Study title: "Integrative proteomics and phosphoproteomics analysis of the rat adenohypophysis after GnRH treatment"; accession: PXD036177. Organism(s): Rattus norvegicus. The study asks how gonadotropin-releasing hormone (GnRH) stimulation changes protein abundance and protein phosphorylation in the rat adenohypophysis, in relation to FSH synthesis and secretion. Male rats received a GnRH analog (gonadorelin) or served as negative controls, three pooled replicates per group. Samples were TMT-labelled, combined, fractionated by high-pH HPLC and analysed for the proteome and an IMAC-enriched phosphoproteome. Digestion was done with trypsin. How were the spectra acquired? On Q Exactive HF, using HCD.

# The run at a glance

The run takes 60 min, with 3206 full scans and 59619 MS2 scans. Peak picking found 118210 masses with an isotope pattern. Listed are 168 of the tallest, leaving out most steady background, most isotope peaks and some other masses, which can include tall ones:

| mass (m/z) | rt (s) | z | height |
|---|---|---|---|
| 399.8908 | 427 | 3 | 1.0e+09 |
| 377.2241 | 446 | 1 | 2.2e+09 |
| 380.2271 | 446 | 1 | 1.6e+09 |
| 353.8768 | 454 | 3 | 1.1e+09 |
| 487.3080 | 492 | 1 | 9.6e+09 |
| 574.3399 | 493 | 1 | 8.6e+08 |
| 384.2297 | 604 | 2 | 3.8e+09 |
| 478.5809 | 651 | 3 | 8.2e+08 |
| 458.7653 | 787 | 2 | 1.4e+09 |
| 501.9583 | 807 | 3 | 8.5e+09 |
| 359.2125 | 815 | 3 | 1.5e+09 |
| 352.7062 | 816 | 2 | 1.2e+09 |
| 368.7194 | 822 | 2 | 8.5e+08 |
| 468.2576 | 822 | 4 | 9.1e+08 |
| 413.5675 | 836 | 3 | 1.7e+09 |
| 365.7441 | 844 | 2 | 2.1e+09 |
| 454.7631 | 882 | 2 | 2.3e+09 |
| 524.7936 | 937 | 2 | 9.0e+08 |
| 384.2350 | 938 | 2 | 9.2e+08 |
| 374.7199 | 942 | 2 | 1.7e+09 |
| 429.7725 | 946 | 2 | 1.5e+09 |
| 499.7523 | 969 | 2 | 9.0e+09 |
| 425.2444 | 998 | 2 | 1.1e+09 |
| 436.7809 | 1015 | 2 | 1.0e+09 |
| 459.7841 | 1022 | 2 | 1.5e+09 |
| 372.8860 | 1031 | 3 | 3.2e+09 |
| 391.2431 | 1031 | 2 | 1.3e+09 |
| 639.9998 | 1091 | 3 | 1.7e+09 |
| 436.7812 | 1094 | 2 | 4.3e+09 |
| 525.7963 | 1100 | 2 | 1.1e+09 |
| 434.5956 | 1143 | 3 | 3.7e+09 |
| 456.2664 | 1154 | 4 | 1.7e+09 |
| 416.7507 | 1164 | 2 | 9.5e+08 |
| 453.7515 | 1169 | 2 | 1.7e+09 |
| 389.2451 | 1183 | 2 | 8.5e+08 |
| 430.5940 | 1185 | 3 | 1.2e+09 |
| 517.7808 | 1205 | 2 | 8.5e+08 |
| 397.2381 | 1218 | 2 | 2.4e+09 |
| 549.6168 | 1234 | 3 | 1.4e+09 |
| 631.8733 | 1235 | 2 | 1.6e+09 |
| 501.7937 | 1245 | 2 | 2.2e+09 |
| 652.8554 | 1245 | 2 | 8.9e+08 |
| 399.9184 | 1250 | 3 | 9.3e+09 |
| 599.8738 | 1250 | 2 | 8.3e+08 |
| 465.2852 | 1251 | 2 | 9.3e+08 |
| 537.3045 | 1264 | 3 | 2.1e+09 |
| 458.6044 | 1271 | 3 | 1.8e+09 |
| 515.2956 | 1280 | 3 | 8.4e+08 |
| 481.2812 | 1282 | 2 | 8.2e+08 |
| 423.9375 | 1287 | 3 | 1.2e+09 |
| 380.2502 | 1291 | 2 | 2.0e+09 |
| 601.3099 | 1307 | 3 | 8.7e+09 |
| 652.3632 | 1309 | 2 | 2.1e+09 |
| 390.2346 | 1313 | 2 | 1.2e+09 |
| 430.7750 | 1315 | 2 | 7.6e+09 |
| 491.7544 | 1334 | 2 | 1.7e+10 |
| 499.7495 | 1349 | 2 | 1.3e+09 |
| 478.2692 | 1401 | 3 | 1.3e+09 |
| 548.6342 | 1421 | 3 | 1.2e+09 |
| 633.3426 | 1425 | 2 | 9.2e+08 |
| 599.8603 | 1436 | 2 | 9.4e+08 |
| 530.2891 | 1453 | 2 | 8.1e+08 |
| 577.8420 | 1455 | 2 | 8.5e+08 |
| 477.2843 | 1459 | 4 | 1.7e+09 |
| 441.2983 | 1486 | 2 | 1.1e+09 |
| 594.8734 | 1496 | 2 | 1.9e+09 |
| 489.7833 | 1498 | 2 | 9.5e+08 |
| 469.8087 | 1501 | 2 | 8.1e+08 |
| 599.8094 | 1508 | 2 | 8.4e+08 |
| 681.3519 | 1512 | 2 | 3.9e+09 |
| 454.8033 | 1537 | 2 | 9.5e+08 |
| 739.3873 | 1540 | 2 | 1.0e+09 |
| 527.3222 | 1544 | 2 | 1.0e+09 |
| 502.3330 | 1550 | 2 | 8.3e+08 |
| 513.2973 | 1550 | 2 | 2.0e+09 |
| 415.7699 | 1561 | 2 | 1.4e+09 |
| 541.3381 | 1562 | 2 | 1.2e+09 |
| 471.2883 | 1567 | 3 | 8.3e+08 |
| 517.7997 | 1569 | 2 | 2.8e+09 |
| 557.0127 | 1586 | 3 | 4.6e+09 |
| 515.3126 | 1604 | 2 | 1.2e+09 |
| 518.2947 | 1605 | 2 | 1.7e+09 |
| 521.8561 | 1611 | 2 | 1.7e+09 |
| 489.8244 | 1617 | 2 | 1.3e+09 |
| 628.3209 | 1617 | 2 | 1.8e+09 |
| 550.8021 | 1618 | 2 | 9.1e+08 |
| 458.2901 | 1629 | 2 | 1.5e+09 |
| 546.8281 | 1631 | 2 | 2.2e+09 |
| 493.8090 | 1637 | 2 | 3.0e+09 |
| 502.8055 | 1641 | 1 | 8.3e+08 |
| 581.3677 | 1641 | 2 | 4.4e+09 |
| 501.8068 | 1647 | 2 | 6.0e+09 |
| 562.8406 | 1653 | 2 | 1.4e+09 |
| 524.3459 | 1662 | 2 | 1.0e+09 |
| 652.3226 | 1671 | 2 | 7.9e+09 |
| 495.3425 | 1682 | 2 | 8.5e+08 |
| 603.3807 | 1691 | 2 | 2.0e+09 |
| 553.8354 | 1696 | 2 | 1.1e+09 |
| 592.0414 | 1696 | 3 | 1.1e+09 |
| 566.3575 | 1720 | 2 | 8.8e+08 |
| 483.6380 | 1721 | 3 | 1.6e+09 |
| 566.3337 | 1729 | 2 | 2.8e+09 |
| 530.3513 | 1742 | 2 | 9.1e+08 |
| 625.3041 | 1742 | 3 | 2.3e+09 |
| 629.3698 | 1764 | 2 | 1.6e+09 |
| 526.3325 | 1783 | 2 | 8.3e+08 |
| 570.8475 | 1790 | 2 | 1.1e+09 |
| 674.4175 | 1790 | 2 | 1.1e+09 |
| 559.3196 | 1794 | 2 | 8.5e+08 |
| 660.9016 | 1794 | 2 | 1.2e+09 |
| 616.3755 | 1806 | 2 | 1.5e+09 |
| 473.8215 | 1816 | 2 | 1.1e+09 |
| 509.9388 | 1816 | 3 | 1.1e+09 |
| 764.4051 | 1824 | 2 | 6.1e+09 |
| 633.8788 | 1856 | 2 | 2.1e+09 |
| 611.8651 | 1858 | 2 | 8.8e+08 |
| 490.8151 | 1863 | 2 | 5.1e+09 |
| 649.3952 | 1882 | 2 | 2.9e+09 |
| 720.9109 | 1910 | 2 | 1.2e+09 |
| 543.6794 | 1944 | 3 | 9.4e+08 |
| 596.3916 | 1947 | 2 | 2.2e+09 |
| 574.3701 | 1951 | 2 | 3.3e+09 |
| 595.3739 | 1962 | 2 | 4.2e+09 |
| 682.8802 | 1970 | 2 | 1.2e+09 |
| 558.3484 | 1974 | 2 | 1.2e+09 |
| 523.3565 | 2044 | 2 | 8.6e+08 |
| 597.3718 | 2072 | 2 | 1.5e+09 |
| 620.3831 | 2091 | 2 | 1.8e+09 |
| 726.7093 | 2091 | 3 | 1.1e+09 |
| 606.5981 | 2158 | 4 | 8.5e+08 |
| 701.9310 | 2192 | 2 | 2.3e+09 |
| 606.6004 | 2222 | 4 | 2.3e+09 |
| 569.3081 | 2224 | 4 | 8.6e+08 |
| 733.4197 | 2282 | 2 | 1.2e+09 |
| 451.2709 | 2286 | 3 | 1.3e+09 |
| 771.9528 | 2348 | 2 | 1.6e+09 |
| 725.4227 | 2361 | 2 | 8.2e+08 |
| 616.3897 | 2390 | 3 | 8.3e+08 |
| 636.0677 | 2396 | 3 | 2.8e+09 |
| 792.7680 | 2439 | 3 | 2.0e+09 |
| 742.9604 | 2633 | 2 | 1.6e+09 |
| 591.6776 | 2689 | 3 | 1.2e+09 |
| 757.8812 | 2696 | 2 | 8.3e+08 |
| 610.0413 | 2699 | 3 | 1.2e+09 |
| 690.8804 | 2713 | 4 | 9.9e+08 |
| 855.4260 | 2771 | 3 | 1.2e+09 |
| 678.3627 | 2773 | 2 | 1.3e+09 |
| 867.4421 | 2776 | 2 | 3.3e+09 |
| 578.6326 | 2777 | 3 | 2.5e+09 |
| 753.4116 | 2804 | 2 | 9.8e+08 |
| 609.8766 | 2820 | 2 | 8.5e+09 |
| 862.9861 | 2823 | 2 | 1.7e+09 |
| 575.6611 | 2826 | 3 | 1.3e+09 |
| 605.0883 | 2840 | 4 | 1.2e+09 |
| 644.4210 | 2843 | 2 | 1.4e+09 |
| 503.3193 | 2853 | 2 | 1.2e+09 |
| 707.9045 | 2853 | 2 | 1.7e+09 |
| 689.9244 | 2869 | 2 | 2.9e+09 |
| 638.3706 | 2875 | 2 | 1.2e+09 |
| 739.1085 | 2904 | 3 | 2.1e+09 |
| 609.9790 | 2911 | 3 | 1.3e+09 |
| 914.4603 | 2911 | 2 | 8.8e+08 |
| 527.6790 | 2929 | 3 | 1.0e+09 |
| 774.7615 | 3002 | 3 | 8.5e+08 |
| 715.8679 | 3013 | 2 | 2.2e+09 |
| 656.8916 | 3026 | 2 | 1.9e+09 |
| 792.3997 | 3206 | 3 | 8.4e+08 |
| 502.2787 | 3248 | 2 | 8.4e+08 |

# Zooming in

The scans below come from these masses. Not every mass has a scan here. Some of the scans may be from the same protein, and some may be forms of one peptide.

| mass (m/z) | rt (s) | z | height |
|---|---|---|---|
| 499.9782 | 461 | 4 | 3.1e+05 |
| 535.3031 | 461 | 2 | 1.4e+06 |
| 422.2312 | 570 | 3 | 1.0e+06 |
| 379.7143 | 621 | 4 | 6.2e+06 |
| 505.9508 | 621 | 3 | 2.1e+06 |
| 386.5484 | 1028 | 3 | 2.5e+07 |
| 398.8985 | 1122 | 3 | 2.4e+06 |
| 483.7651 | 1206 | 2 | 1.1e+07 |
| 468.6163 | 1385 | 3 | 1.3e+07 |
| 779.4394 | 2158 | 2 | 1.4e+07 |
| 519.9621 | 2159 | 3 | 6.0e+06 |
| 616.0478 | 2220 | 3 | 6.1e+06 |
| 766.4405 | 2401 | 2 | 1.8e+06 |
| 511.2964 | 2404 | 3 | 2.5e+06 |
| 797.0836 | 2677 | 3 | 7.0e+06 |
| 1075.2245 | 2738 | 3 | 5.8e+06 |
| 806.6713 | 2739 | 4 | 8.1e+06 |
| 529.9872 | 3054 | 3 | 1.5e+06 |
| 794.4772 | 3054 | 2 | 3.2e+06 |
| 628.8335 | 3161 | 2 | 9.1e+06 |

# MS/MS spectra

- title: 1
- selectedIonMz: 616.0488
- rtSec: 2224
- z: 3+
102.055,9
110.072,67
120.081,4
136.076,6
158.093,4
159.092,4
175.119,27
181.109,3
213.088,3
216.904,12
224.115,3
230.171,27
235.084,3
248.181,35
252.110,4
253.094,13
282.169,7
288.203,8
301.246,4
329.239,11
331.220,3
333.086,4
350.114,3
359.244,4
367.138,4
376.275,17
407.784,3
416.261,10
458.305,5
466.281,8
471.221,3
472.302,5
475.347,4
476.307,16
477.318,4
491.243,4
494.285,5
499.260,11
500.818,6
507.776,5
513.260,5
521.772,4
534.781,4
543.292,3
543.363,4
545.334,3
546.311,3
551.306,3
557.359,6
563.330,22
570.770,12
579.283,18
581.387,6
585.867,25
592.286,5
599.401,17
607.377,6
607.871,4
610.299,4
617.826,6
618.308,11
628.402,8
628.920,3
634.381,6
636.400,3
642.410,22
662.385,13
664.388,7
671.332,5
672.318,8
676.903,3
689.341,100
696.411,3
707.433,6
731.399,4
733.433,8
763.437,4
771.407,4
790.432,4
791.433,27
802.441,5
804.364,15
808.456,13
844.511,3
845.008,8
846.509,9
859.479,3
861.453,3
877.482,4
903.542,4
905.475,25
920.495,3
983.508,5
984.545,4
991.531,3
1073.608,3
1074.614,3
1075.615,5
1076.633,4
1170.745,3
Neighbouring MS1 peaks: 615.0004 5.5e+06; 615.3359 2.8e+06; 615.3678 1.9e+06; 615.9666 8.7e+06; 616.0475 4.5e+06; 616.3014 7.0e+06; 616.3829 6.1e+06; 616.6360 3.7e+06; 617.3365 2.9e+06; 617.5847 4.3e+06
Identified fragments: y_1 at 175.119; y_4 at 466.281; y_5 at 563.330; y_5²⁺ at 282.169; y_7 at 733.433; y_8 at 846.509; y_9 at 903.542; b_3²⁺ at 407.784; b_4²⁺ at 472.302; b_5²⁺ at 500.818; b_6²⁺ at 557.359; b_7 at 1170.745; b_7²⁺ at 585.867; b_8²⁺ at 642.410; y_1-NH3 at 158.093; y_5-NH3 at 546.311; imm. E at 102.055; cleaved tag at 230.171
Call: [TMT6plex]-K[TMT6plex]LNEGLGLPPPPR (confidence 99%)
Source protein: Scaffold attachment factor B2 (Safb2, A0A8I6AJV7)

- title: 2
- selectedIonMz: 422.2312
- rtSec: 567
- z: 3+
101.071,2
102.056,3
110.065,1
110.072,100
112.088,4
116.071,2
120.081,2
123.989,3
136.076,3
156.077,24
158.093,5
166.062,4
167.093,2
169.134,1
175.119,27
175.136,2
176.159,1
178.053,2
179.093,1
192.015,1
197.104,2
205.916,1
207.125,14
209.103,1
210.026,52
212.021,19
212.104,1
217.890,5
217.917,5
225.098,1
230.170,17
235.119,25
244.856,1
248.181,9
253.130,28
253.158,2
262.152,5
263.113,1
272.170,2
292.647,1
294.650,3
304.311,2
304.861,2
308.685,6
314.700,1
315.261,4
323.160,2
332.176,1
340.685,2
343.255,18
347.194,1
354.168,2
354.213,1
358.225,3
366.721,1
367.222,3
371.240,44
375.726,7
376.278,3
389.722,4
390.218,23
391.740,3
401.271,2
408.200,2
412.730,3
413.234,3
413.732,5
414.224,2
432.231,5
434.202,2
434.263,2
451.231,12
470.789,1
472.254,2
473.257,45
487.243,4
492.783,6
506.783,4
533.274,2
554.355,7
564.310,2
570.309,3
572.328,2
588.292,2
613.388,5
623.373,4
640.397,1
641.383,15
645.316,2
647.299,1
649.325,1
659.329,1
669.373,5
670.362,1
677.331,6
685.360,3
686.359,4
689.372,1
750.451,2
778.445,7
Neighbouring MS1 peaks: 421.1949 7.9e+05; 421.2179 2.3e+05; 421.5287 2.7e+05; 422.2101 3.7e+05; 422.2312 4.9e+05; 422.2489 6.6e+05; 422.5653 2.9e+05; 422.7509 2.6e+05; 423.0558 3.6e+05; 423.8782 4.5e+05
Identified fragments: y_1 at 156.077; y_2 at 253.130; y_4 at 487.243; b_1 at 343.255; b_3 at 554.355; b_4 at 641.383; b_5 at 778.445; b_5²⁺ at 389.722; b_7²⁺ at 506.783; y_2-H2O at 235.119; b_4-H2O at 623.373; a_1 at 315.261; a_4 at 613.388; a_5 at 750.451; imm. H at 110.072; cleaved tag at 230.170
Call: [TMT6plex]-IPNSHPHPH (confidence 98%)
Source protein: Scaffold attachment factor B2 (Safb2, A0A8I6AJV7)

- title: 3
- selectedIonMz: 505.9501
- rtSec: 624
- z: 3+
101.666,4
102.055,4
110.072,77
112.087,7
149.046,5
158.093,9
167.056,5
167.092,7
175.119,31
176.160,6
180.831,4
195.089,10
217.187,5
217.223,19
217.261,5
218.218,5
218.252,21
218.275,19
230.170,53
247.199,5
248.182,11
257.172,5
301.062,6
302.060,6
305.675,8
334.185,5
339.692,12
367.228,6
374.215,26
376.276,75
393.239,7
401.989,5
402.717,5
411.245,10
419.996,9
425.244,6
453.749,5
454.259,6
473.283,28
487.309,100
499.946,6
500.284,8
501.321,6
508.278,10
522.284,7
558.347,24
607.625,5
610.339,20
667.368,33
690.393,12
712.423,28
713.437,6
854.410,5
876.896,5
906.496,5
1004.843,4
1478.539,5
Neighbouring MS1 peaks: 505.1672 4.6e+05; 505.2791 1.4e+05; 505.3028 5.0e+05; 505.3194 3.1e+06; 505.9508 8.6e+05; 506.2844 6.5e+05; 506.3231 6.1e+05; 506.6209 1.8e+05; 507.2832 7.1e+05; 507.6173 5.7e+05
Identified fragments: y_1 at 175.119; y_4 at 374.215; y_5 at 473.283; y_6 at 610.339; y_6²⁺ at 305.675; y_7 at 667.368; y_7²⁺ at 334.185; y_8²⁺ at 402.717; b_3 at 501.321; b_4 at 558.347; b_6 at 712.423; b_7²⁺ at 425.244; b_8 at 906.496; b_8²⁺ at 453.749; b_9²⁺ at 522.284; y_1-NH3 at 158.093; prec-H2O³⁺ at 499.946; imm. H at 110.072; imm. R-NH3 at 112.087; cleaved tag at 230.170; prec-H2O³⁺+i at 500.284
Call: [TMT6plex]-GLTGPGHGHVAAGR (confidence 99%)
Source protein: Scaffold attachment factor B2 (Safb2, A0A8I6AJV7)

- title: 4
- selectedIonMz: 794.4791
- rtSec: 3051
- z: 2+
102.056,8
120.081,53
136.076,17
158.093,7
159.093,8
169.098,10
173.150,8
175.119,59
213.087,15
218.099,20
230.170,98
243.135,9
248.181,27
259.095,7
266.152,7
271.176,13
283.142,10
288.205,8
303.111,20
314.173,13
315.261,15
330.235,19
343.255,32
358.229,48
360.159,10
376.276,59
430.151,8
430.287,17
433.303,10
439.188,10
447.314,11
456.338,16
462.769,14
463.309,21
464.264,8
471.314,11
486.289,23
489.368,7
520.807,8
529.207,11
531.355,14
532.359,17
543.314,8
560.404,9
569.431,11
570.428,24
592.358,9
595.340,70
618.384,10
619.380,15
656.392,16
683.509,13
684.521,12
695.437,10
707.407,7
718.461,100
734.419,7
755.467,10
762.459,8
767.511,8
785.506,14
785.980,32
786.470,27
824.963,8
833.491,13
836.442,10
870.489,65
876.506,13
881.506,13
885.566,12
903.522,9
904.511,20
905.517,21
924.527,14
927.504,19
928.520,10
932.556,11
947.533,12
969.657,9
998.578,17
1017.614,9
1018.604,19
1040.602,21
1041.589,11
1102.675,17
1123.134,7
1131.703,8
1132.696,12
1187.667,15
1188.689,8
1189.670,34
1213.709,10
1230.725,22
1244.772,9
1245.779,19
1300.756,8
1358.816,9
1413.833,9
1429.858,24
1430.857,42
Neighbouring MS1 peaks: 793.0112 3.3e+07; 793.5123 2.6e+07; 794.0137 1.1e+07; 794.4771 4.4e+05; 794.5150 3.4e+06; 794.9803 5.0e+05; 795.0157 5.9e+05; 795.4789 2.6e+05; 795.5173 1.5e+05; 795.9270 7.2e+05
Identified fragments: y_1 at 175.119; y_2 at 288.205; y_6 at 718.461; y_7 at 833.491; y_8 at 932.556; y_10 at 1102.675; y_11 at 1230.725; b_1 at 358.229; b_2 at 486.289; b_3 at 543.314; b_4 at 656.392; b_5 at 755.467; b_6 at 870.489; b_7 at 927.504; b_8 at 1040.602; b_9 at 1187.667; b_10 at 1300.756; b_11 at 1413.833; y_1-NH3 at 158.093; y_2-NH3 at 271.176; y_11-NH3 at 1213.709; a_1 at 330.235; imm. F at 120.081; cleaved tag at 230.170
Call: [TMT6plex]-QQGLVDGLFLLR (confidence 99%)
Source protein: Growth factor receptor-bound protein 10 (Grb10, P0CE43)

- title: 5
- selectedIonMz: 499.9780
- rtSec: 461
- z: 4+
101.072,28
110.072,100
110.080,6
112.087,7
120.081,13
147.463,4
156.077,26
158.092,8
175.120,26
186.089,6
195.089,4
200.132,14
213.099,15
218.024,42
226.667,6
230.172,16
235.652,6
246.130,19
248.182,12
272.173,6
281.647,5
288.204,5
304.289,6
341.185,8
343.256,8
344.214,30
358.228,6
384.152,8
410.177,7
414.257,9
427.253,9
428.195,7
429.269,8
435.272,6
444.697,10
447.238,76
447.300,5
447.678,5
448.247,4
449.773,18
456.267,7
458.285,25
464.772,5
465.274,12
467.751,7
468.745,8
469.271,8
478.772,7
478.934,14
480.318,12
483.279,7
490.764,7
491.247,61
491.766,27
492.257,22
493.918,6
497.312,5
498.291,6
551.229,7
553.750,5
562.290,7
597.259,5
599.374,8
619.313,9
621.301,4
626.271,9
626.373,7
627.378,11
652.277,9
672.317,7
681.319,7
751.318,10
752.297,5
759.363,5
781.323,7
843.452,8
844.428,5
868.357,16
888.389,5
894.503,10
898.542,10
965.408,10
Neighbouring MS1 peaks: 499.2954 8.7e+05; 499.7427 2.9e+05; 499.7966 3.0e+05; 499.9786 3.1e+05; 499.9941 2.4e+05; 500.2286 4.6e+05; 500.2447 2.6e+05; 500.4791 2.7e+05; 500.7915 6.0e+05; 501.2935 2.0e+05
Identified fragments: y_1 at 156.077; y_2 at 213.099; y_4 at 428.195; y_7 at 751.318; y_8 at 888.389; y_8²⁺ at 444.697; y_10²⁺ at 553.750; y_11²⁺ at 597.259; b_2 at 344.214; b_3 at 491.247; b_4 at 562.290; b_5 at 619.313; y_2-H2O at 195.089; y_4-H2O at 410.177; b_3-CH4SO at 427.253; b_4-CH4SO at 498.291; imm. Q at 101.072; imm. H at 110.072; imm. F at 120.081; cleaved tag at 230.172
Call: [TMT6plex]-GGM[Oxidation]AGQGSFAHGEHSQGH (confidence 99%)
Source protein: Scaffold attachment factor B2 (Safb2, A0A8I6AJV7)

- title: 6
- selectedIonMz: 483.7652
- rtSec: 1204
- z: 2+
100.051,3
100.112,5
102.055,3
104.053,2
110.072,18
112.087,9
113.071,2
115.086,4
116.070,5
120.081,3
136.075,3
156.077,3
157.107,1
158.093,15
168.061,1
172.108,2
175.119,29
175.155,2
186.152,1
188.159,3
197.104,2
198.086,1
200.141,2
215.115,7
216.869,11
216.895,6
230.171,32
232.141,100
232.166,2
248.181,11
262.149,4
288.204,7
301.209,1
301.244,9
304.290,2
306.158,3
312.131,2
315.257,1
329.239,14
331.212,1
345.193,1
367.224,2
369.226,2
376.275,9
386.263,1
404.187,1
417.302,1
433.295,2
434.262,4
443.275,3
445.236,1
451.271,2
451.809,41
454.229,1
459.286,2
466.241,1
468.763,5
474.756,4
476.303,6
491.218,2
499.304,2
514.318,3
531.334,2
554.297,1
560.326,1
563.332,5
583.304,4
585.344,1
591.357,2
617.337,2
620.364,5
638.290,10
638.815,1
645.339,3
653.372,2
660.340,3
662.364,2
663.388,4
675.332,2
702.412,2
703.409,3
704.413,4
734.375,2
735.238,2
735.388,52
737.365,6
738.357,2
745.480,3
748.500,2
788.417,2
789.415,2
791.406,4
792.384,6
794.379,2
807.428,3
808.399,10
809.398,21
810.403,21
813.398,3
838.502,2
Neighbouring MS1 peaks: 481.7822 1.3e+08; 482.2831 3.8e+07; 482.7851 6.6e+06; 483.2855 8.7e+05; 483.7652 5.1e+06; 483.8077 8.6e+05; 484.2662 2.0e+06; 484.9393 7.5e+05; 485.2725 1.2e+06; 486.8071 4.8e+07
Identified fragments: y_1 at 175.119; y_2 at 232.141; y_4 at 404.187; y_5 at 491.218; y_6 at 638.290; b_1 at 329.239; b_2 at 476.303; b_3 at 563.332; b_4 at 620.364; b_5 at 735.388; y_1-H2O at 157.107; y_1-NH3 at 158.093; y_2-NH3 at 215.115; a_1 at 301.244; prec-H2O²⁺ at 474.756; imm. R-NH3 at 112.087; imm. F at 120.081; cleaved tag at 230.171
Call: [TMT6plex]-VFSGDGR (confidence 95%)
Source protein: Complement component C7 (C7, A0ABK0M8W6)

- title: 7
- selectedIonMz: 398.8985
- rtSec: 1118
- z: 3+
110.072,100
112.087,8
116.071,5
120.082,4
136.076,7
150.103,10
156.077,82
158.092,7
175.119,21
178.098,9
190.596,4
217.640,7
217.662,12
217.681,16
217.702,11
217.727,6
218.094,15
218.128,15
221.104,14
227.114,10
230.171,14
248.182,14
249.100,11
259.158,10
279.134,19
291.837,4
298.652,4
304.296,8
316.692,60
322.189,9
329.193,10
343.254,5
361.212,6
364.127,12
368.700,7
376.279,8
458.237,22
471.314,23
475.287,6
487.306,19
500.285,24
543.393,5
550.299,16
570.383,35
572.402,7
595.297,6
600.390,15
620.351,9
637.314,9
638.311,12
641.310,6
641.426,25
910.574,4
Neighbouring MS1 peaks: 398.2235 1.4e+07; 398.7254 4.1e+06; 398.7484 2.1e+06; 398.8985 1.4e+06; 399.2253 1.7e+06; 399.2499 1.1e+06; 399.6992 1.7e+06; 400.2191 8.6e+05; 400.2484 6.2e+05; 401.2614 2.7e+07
Identified fragments: y_1 at 175.119; y_3 at 329.193; y_4 at 458.237; y_5 at 595.297; b_3 at 487.306; b_4 at 600.390; y_1-NH3 at 158.092; y_4-NH3²⁺ at 221.104; imm. H at 110.072; imm. R-NH3 at 112.087; cleaved tag at 230.171
Call: [TMT6plex]-GLSIHEGPR (confidence 65%); else other (confidence 35%)
Source protein: Ankyrin repeat and SAM domain-containing protein 3 (Anks3, Q5M9H0), if the peptide is right

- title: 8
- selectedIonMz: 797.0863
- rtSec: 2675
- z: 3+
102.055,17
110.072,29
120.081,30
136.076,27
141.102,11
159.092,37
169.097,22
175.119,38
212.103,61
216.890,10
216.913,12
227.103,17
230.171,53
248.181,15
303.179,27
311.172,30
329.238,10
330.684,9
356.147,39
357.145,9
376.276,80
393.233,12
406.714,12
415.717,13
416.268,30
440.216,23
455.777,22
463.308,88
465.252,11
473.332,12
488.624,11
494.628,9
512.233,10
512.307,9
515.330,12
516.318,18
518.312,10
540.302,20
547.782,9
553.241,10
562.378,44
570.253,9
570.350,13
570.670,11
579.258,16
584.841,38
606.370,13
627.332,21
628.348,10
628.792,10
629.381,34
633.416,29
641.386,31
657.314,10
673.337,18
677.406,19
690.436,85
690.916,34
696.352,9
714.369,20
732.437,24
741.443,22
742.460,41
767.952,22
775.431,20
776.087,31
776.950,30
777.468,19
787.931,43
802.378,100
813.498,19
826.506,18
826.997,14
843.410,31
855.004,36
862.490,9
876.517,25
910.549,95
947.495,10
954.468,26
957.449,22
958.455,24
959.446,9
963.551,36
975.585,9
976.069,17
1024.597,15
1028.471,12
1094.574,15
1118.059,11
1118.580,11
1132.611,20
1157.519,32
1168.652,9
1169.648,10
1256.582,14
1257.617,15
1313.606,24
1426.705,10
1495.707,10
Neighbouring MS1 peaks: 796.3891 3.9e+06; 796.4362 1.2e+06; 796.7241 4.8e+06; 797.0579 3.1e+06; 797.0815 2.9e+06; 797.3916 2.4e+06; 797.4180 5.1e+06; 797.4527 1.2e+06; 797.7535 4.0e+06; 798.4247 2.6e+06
Identified fragments: y_1 at 376.276; y_2 at 463.308; y_3 at 562.378; y_4 at 633.416; y_5 at 690.436; y_6 at 876.517; y_7 at 963.551; b_4 at 673.337; b_5 at 802.378; b_7 at 1028.471; b_8 at 1157.519; b_9 at 1256.582; b_10 at 1313.606; b_11 at 1426.705; b_12-H2O at 1495.707; int. EPE at 356.147; int. PEEVG at 512.233; imm. E at 102.055; imm. W at 159.092; cleaved tag at 230.171
Call: [TMT6plex]-EEGQEPEEVGISWGAVSK[TMT6plex] (confidence 99%)
Source protein: Scaffold attachment factor B2 (Safb2, A0A8I6AJV7)
Likely co-fragmented peptide: [TMT6plex]-YFSSENM[Oxidation]DGSNPALNVLQR, 3+, precursor 796.39. Ions: y_1 at 175.119; y_2 at 303.179; y_4 at 515.330; b_2 at 540.302; b_3 at 627.332; b_4 at 714.369; y_6 at 742.460; y_7 at 813.498; b_5 at 843.410; y_8 at 910.549; b_6 at 957.449; y_9 at 1024.597; y_11 at 1168.652

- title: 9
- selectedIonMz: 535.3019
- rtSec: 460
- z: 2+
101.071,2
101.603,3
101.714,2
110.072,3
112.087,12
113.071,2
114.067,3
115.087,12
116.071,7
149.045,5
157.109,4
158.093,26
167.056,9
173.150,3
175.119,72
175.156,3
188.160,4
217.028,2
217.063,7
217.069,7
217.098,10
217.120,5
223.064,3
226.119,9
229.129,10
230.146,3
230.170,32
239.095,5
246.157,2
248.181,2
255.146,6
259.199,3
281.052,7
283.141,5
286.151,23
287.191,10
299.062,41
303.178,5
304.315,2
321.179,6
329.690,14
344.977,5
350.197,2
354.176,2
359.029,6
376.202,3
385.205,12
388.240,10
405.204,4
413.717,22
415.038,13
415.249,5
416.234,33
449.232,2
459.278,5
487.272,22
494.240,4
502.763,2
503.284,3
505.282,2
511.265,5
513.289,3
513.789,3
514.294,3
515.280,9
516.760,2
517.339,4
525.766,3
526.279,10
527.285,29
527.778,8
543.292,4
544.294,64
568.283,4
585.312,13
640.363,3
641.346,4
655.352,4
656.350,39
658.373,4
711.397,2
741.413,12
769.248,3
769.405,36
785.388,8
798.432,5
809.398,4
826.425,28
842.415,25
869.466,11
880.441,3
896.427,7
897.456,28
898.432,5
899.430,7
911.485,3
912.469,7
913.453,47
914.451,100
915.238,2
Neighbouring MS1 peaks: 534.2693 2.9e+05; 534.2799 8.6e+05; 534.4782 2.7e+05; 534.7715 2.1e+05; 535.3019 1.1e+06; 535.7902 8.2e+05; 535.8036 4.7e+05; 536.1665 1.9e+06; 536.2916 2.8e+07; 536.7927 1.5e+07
Identified fragments: y_1 at 175.119; y_6 at 655.352; b_1 at 287.191; b_2 at 415.249; b_4 at 640.363; b_5 at 711.397; b_6 at 798.432; y_1-H2O at 157.109; y_1-NH3 at 158.093; y_2-NH3 at 255.146; a_1 at 259.199; imm. Q at 101.071; imm. R-NH3 at 112.087; cleaved tag at 230.170
Call: [TMT6plex]-GQPQASPR (confidence 70%); else other (confidence 30%)
Source protein: Growth factor receptor-bound protein 10 (Grb10, P0CE43), if the peptide is right
Likely co-fragmented peptide: [TMT6plex]-GEAGPQGAR, 2+, precursor 536.29. Ions: y_2 at 246.157; y_3 at 303.178; b_2 at 416.234; b_3 at 487.272; b_4 at 544.294; y_6 at 585.312; b_5 at 641.346; y_7 at 656.350; b_6 at 769.405; y_8 at 785.388; b_7 at 826.425; b_8 at 897.456

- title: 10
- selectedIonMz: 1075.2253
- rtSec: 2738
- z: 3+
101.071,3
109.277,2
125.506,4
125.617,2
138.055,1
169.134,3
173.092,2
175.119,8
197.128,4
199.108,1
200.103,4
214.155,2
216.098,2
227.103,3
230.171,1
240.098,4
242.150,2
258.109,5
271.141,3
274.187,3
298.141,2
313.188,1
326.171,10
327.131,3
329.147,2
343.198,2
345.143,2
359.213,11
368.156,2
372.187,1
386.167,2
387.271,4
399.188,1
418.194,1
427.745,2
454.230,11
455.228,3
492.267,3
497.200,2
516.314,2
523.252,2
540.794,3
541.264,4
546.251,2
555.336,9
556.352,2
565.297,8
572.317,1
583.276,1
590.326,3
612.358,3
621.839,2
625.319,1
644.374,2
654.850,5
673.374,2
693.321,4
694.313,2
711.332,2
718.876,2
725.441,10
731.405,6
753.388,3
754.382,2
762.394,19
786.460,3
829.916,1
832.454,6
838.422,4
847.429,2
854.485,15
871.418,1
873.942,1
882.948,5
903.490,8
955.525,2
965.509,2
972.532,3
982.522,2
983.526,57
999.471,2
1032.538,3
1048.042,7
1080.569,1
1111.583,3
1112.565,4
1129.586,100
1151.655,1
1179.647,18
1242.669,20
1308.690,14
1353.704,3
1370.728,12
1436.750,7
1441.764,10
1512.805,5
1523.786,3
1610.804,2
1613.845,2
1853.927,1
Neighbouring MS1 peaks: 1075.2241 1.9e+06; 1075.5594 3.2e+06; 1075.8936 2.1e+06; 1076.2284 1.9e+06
Identified fragments: y_1 at 175.119; y_2 at 274.187; y_3 at 387.271; y_4 at 516.314; y_5 at 644.374; y_6 at 731.405; y_7 at 832.454; y_8 at 903.490; y_9 at 1032.538; y_10 at 1129.586; y_10²⁺ at 565.297; y_11 at 1242.669; y_11²⁺ at 621.839; y_12 at 1370.728; y_13 at 1441.764; y_14 at 1512.805; y_15 at 1613.845; b_1 at 359.213; b_3 at 555.336; b_4 at 612.358; b_5 at 725.441; b_6 at 854.485; b_7 at 983.526; b_8 at 1080.569; b_9 at 1179.647; b_10 at 1308.690; b_11 at 1436.750; b_12 at 1523.786; b_13 at 1610.804; b_16 at 1853.927; y_10-H2O at 1111.583; y_10-NH3 at 1112.565; y_12-NH3 at 1353.704; b_7-H2O at 965.509; a_7 at 955.525; a_9 at 1151.655; int. PV-CO at 169.134; int. TA at 173.092; int. PV at 197.128; int. EP-CO at 199.108; int. AQ at 200.103; int. QL-CO at 214.155; int. QS at 216.098; int. EP at 227.103; int. EQ-H2O at 240.098; int. QL at 242.150; int. EQ at 258.109; int. AAQ at 271.141; int. PEA at 298.141; int. AQL at 313.188; int. EPV at 326.171; int. EQS-H2O at 327.131; int. EQS at 345.143; int. TAAQ at 372.187; int. PEAT at 399.188; int. PVEQ at 454.230; int. PVEQS at 541.264; int. PVGLEE at 625.319; imm. Q at 101.071; cleaved tag at 230.171
Call: [TMT6plex]-EPVGLEEPVEQSSTAAQLPEATSQELVR (confidence 99%)
Source protein: Scaffold attachment factor B2 (Safb2, A0A8I6AJV7)

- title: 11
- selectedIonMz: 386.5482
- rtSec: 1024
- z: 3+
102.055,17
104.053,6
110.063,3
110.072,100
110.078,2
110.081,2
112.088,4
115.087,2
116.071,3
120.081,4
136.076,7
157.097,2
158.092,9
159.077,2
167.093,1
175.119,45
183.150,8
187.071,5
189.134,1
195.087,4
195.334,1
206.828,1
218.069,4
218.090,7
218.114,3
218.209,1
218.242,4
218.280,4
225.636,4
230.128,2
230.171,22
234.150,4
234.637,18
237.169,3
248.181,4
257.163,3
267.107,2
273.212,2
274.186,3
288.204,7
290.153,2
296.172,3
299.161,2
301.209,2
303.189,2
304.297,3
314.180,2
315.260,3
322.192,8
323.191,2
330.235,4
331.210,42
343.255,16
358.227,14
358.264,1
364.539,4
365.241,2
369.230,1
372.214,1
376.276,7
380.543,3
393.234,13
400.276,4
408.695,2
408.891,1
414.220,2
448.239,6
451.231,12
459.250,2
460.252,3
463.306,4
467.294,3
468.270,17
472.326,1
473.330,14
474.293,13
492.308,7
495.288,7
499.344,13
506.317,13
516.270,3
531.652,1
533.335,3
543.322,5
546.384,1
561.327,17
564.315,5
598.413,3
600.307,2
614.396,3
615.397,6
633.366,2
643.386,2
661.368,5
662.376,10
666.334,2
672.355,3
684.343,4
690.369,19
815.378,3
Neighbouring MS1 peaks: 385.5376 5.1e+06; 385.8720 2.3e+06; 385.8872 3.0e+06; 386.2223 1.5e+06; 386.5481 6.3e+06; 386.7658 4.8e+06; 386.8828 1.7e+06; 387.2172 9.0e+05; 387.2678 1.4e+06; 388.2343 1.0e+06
Identified fragments: y_1 at 175.119; y_2 at 274.186; y_3 at 331.210; y_4 at 468.270; y_4²⁺ at 234.637; y_5²⁺ at 299.161; y_6 at 684.343; y_7 at 815.378; b_1 at 343.255; b_2 at 474.293; b_3 at 561.327; b_4 at 690.369; b_5²⁺ at 414.220; y_1-NH3 at 158.092; y_2-NH3 at 257.163; y_3-NH3 at 314.180; y_5-H2O²⁺ at 290.153; y_6-H2O at 666.334; b_3-H2O at 543.322; b_4-H2O at 672.355; a_1 at 315.260; a_3 at 533.335; a_4 at 662.376; prec-H2O³⁺ at 380.543; int. GV at 157.097; int. HG-CO at 167.093; int. HG at 195.087; int. EH at 267.107; imm. E at 102.055; imm. M at 104.053; imm. H at 110.072; imm. R-NH3 at 112.088; cleaved tag at 230.171
Call: [TMT6plex]-LMSEHGVR (confidence 99%)
Source protein: Succinate--CoA ligase [GDP-forming] subunit beta, mitochondrial (Suclg2, A0A8I6AHY6)

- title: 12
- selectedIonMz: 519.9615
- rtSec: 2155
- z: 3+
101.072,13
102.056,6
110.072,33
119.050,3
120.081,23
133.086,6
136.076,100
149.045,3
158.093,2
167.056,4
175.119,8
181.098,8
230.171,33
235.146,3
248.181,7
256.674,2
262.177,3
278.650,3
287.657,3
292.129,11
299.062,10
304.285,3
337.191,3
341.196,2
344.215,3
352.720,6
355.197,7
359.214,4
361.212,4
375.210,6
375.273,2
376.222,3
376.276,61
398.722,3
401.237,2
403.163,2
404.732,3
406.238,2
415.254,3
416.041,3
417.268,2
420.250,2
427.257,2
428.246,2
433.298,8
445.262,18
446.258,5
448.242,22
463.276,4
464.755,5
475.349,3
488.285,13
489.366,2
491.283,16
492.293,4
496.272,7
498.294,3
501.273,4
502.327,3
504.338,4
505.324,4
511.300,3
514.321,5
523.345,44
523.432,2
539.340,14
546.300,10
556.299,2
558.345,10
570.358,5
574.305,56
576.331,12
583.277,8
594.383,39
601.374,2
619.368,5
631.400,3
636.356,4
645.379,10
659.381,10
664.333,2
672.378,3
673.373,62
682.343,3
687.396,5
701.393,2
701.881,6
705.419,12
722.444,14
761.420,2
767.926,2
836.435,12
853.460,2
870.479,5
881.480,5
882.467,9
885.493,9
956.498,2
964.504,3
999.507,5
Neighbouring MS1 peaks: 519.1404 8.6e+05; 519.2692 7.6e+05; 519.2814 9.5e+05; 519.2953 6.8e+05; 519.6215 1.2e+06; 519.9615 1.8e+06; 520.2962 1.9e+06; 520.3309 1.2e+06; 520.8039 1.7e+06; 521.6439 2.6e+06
Identified fragments: y_1 at 376.276; y_2 at 523.345; y_2²⁺ at 262.177; y_3 at 594.383; y_4 at 722.444; b_1 at 359.214; b_3 at 574.305; b_4 at 673.373; b_5 at 836.435; b_6 at 964.504; y_4-NH3 at 705.419; b_3-H2O at 556.299; a_4 at 645.379; int. YQ at 292.129; imm. Q at 101.072; imm. E at 102.056; imm. F at 120.081; imm. Y at 136.076; cleaved tag at 230.171
Call: [TMT6plex]-ESQVYQAFK[TMT6plex] (confidence 99%)
Source protein: Succinate--CoA ligase [GDP-forming] subunit beta, mitochondrial (Suclg2, A0A8I6AHY6)

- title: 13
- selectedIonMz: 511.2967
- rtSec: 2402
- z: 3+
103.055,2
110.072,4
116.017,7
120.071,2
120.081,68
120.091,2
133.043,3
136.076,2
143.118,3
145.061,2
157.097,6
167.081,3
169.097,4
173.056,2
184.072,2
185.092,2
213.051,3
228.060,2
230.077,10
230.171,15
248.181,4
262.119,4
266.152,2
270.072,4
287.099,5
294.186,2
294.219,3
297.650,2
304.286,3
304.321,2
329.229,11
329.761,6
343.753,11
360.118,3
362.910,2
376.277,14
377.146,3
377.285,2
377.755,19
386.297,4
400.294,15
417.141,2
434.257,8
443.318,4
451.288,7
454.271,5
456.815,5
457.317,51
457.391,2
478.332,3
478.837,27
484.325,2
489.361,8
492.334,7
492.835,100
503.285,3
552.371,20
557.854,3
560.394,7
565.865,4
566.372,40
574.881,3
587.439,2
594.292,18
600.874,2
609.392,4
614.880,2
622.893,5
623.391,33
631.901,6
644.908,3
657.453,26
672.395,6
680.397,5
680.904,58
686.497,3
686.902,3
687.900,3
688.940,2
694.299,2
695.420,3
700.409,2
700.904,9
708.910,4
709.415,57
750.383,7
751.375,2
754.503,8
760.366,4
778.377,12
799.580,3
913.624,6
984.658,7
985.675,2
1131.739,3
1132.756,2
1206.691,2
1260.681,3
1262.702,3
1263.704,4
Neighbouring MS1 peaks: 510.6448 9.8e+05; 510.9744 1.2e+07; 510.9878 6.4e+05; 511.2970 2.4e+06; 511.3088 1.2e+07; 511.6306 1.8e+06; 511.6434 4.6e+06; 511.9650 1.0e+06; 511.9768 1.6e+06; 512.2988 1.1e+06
Identified fragments: y_1 at 376.277; y_2 at 489.361; y_3 at 560.394; y_4 at 657.453; y_4²⁺ at 329.229; y_5 at 754.503; y_5²⁺ at 377.755; b_2 at 434.257; b_3 at 594.292; b_5 at 778.377; b_5-H2O at 760.366; a_5 at 750.383; int. PPA at 266.152; imm. F at 120.081; imm. C(cam) at 133.043; cleaved tag at 230.171
Call: [TMT6plex]-GFC[Carbamidomethyl]PSPPALK[TMT6plex] (confidence 99%)
Source protein: Complement component C7 (C7, A0ABK0M8W6)

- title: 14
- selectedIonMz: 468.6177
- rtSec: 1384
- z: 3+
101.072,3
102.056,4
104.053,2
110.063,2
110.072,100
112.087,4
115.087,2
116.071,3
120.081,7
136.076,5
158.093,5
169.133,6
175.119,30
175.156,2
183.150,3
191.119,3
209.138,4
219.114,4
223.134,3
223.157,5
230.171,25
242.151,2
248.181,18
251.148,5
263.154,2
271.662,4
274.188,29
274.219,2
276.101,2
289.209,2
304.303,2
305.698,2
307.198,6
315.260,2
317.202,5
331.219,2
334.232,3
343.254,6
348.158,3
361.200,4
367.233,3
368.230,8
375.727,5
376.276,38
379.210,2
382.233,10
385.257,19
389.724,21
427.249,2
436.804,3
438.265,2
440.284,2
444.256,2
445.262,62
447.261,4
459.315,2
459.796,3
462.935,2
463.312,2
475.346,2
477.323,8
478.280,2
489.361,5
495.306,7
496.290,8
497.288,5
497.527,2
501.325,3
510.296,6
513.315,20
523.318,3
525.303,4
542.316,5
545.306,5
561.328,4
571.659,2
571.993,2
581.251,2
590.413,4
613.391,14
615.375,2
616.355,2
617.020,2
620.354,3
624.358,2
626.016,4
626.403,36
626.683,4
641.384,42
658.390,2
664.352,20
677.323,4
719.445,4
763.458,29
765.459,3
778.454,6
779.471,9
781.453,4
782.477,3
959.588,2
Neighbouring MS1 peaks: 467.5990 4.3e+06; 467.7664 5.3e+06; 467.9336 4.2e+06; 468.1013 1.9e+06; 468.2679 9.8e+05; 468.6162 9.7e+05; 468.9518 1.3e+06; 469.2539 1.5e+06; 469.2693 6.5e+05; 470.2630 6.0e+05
Identified fragments: y_1 at 175.119; y_3 at 385.257; y_4 at 513.315; y_5 at 626.403; y_6 at 763.458; y_6²⁺ at 382.233; y_8 at 959.588; b_1 at 317.202; b_2 at 445.262; b_3 at 542.316; b_4 at 641.384; b_5²⁺ at 389.724; b_7²⁺ at 510.296; y_1-NH3 at 158.093; y_3-NH3 at 368.230; y_4-H2O at 495.306; y_4-NH3 at 496.290; b_2-H2O at 427.249; b_4-NH3 at 624.358; a_1 at 289.209; a_4 at 613.391; int. HI-CO at 223.157; int. IQ at 242.151; int. HI at 251.148; int. HIQ at 379.210; int. VHIQ at 478.280; imm. Q at 101.072; imm. H at 110.072; imm. R-NH3 at 112.087; cleaved tag at 230.171
Call: [TMT6plex]-SQPVHIQPLR (confidence 99%)
Source protein: Growth factor receptor-bound protein 10 (Grb10, P0CE43)

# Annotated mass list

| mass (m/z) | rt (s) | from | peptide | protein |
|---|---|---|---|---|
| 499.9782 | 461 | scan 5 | [TMT6plex]-GGM[Oxidation]AGQGSFAHGEHSQGH | Safb2 |
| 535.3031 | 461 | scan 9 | [TMT6plex]-GQPQASPR (uncertain) | Grb10, if the peptide is right |
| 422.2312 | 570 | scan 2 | [TMT6plex]-IPNSHPHPH | Safb2 |
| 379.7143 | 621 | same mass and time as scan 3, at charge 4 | [TMT6plex]-GLTGPGHGHVAAGR | Safb2 |
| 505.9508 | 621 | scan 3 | [TMT6plex]-GLTGPGHGHVAAGR | Safb2 |
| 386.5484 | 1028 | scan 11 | [TMT6plex]-LMSEHGVR | Suclg2 |
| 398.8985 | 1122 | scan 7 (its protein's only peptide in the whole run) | [TMT6plex]-GLSIHEGPR (uncertain) | Anks3, if the peptide is right (rests on one peptide) |
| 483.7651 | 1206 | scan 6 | [TMT6plex]-VFSGDGR | Complement component C7 (A0ABK0M8W6) |
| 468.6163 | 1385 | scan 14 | [TMT6plex]-SQPVHIQPLR | Grb10 |
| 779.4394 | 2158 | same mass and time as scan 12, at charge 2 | [TMT6plex]-ESQVYQAFK[TMT6plex] | Suclg2 |
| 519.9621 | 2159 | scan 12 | [TMT6plex]-ESQVYQAFK[TMT6plex] | Suclg2 |
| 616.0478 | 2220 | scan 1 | [TMT6plex]-K[TMT6plex]LNEGLGLPPPPR | Safb2 |
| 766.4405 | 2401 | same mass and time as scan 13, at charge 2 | [TMT6plex]-GFC[Carbamidomethyl]PSPPALK[TMT6plex] | Complement component C7 (A0ABK0M8W6) |
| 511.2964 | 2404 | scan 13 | [TMT6plex]-GFC[Carbamidomethyl]PSPPALK[TMT6plex] | Complement component C7 (A0ABK0M8W6) |
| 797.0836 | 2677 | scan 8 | [TMT6plex]-EEGQEPEEVGISWGAVSK[TMT6plex] | Safb2 |
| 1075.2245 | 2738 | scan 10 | [TMT6plex]-EPVGLEEPVEQSSTAAQLPEATSQELVR | Safb2 |
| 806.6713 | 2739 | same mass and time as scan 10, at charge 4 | [TMT6plex]-EPVGLEEPVEQSSTAAQLPEATSQELVR | Safb2 |
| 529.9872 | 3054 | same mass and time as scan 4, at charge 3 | [TMT6plex]-QQGLVDGLFLLR | Grb10 |
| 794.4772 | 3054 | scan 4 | [TMT6plex]-QQGLVDGLFLLR | Grb10 |
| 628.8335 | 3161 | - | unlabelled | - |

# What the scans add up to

- Scans 1, 2, 3, 5, 8 and 10: 6 peptides of Scaffold attachment factor B2 (Safb2, A0A8I6AJV7). These scans cover residues 61-78, 354-381, 873-885, 927-958 and 979-987 of its 992 residues.
- Scans 4 and 14: 2 peptides of Growth factor receptor-bound protein 10 (Grb10, P0CE43). These scans cover residues 58-67 and 514-525 of its 599 residues. Scan 9 may belong here too.
- Scans 6 and 13: 2 peptides of Complement component C7 (C7, A0ABK0M8W6). These scans cover residues 147-153 and 549-558 of its 824 residues.
- Scans 11 and 12: 2 peptides of Succinate--CoA ligase [GDP-forming] subunit beta, mitochondrial (Suclg2, A0A8I6AHY6). These scans cover residues 58-65 and 349-357 of its 442 residues.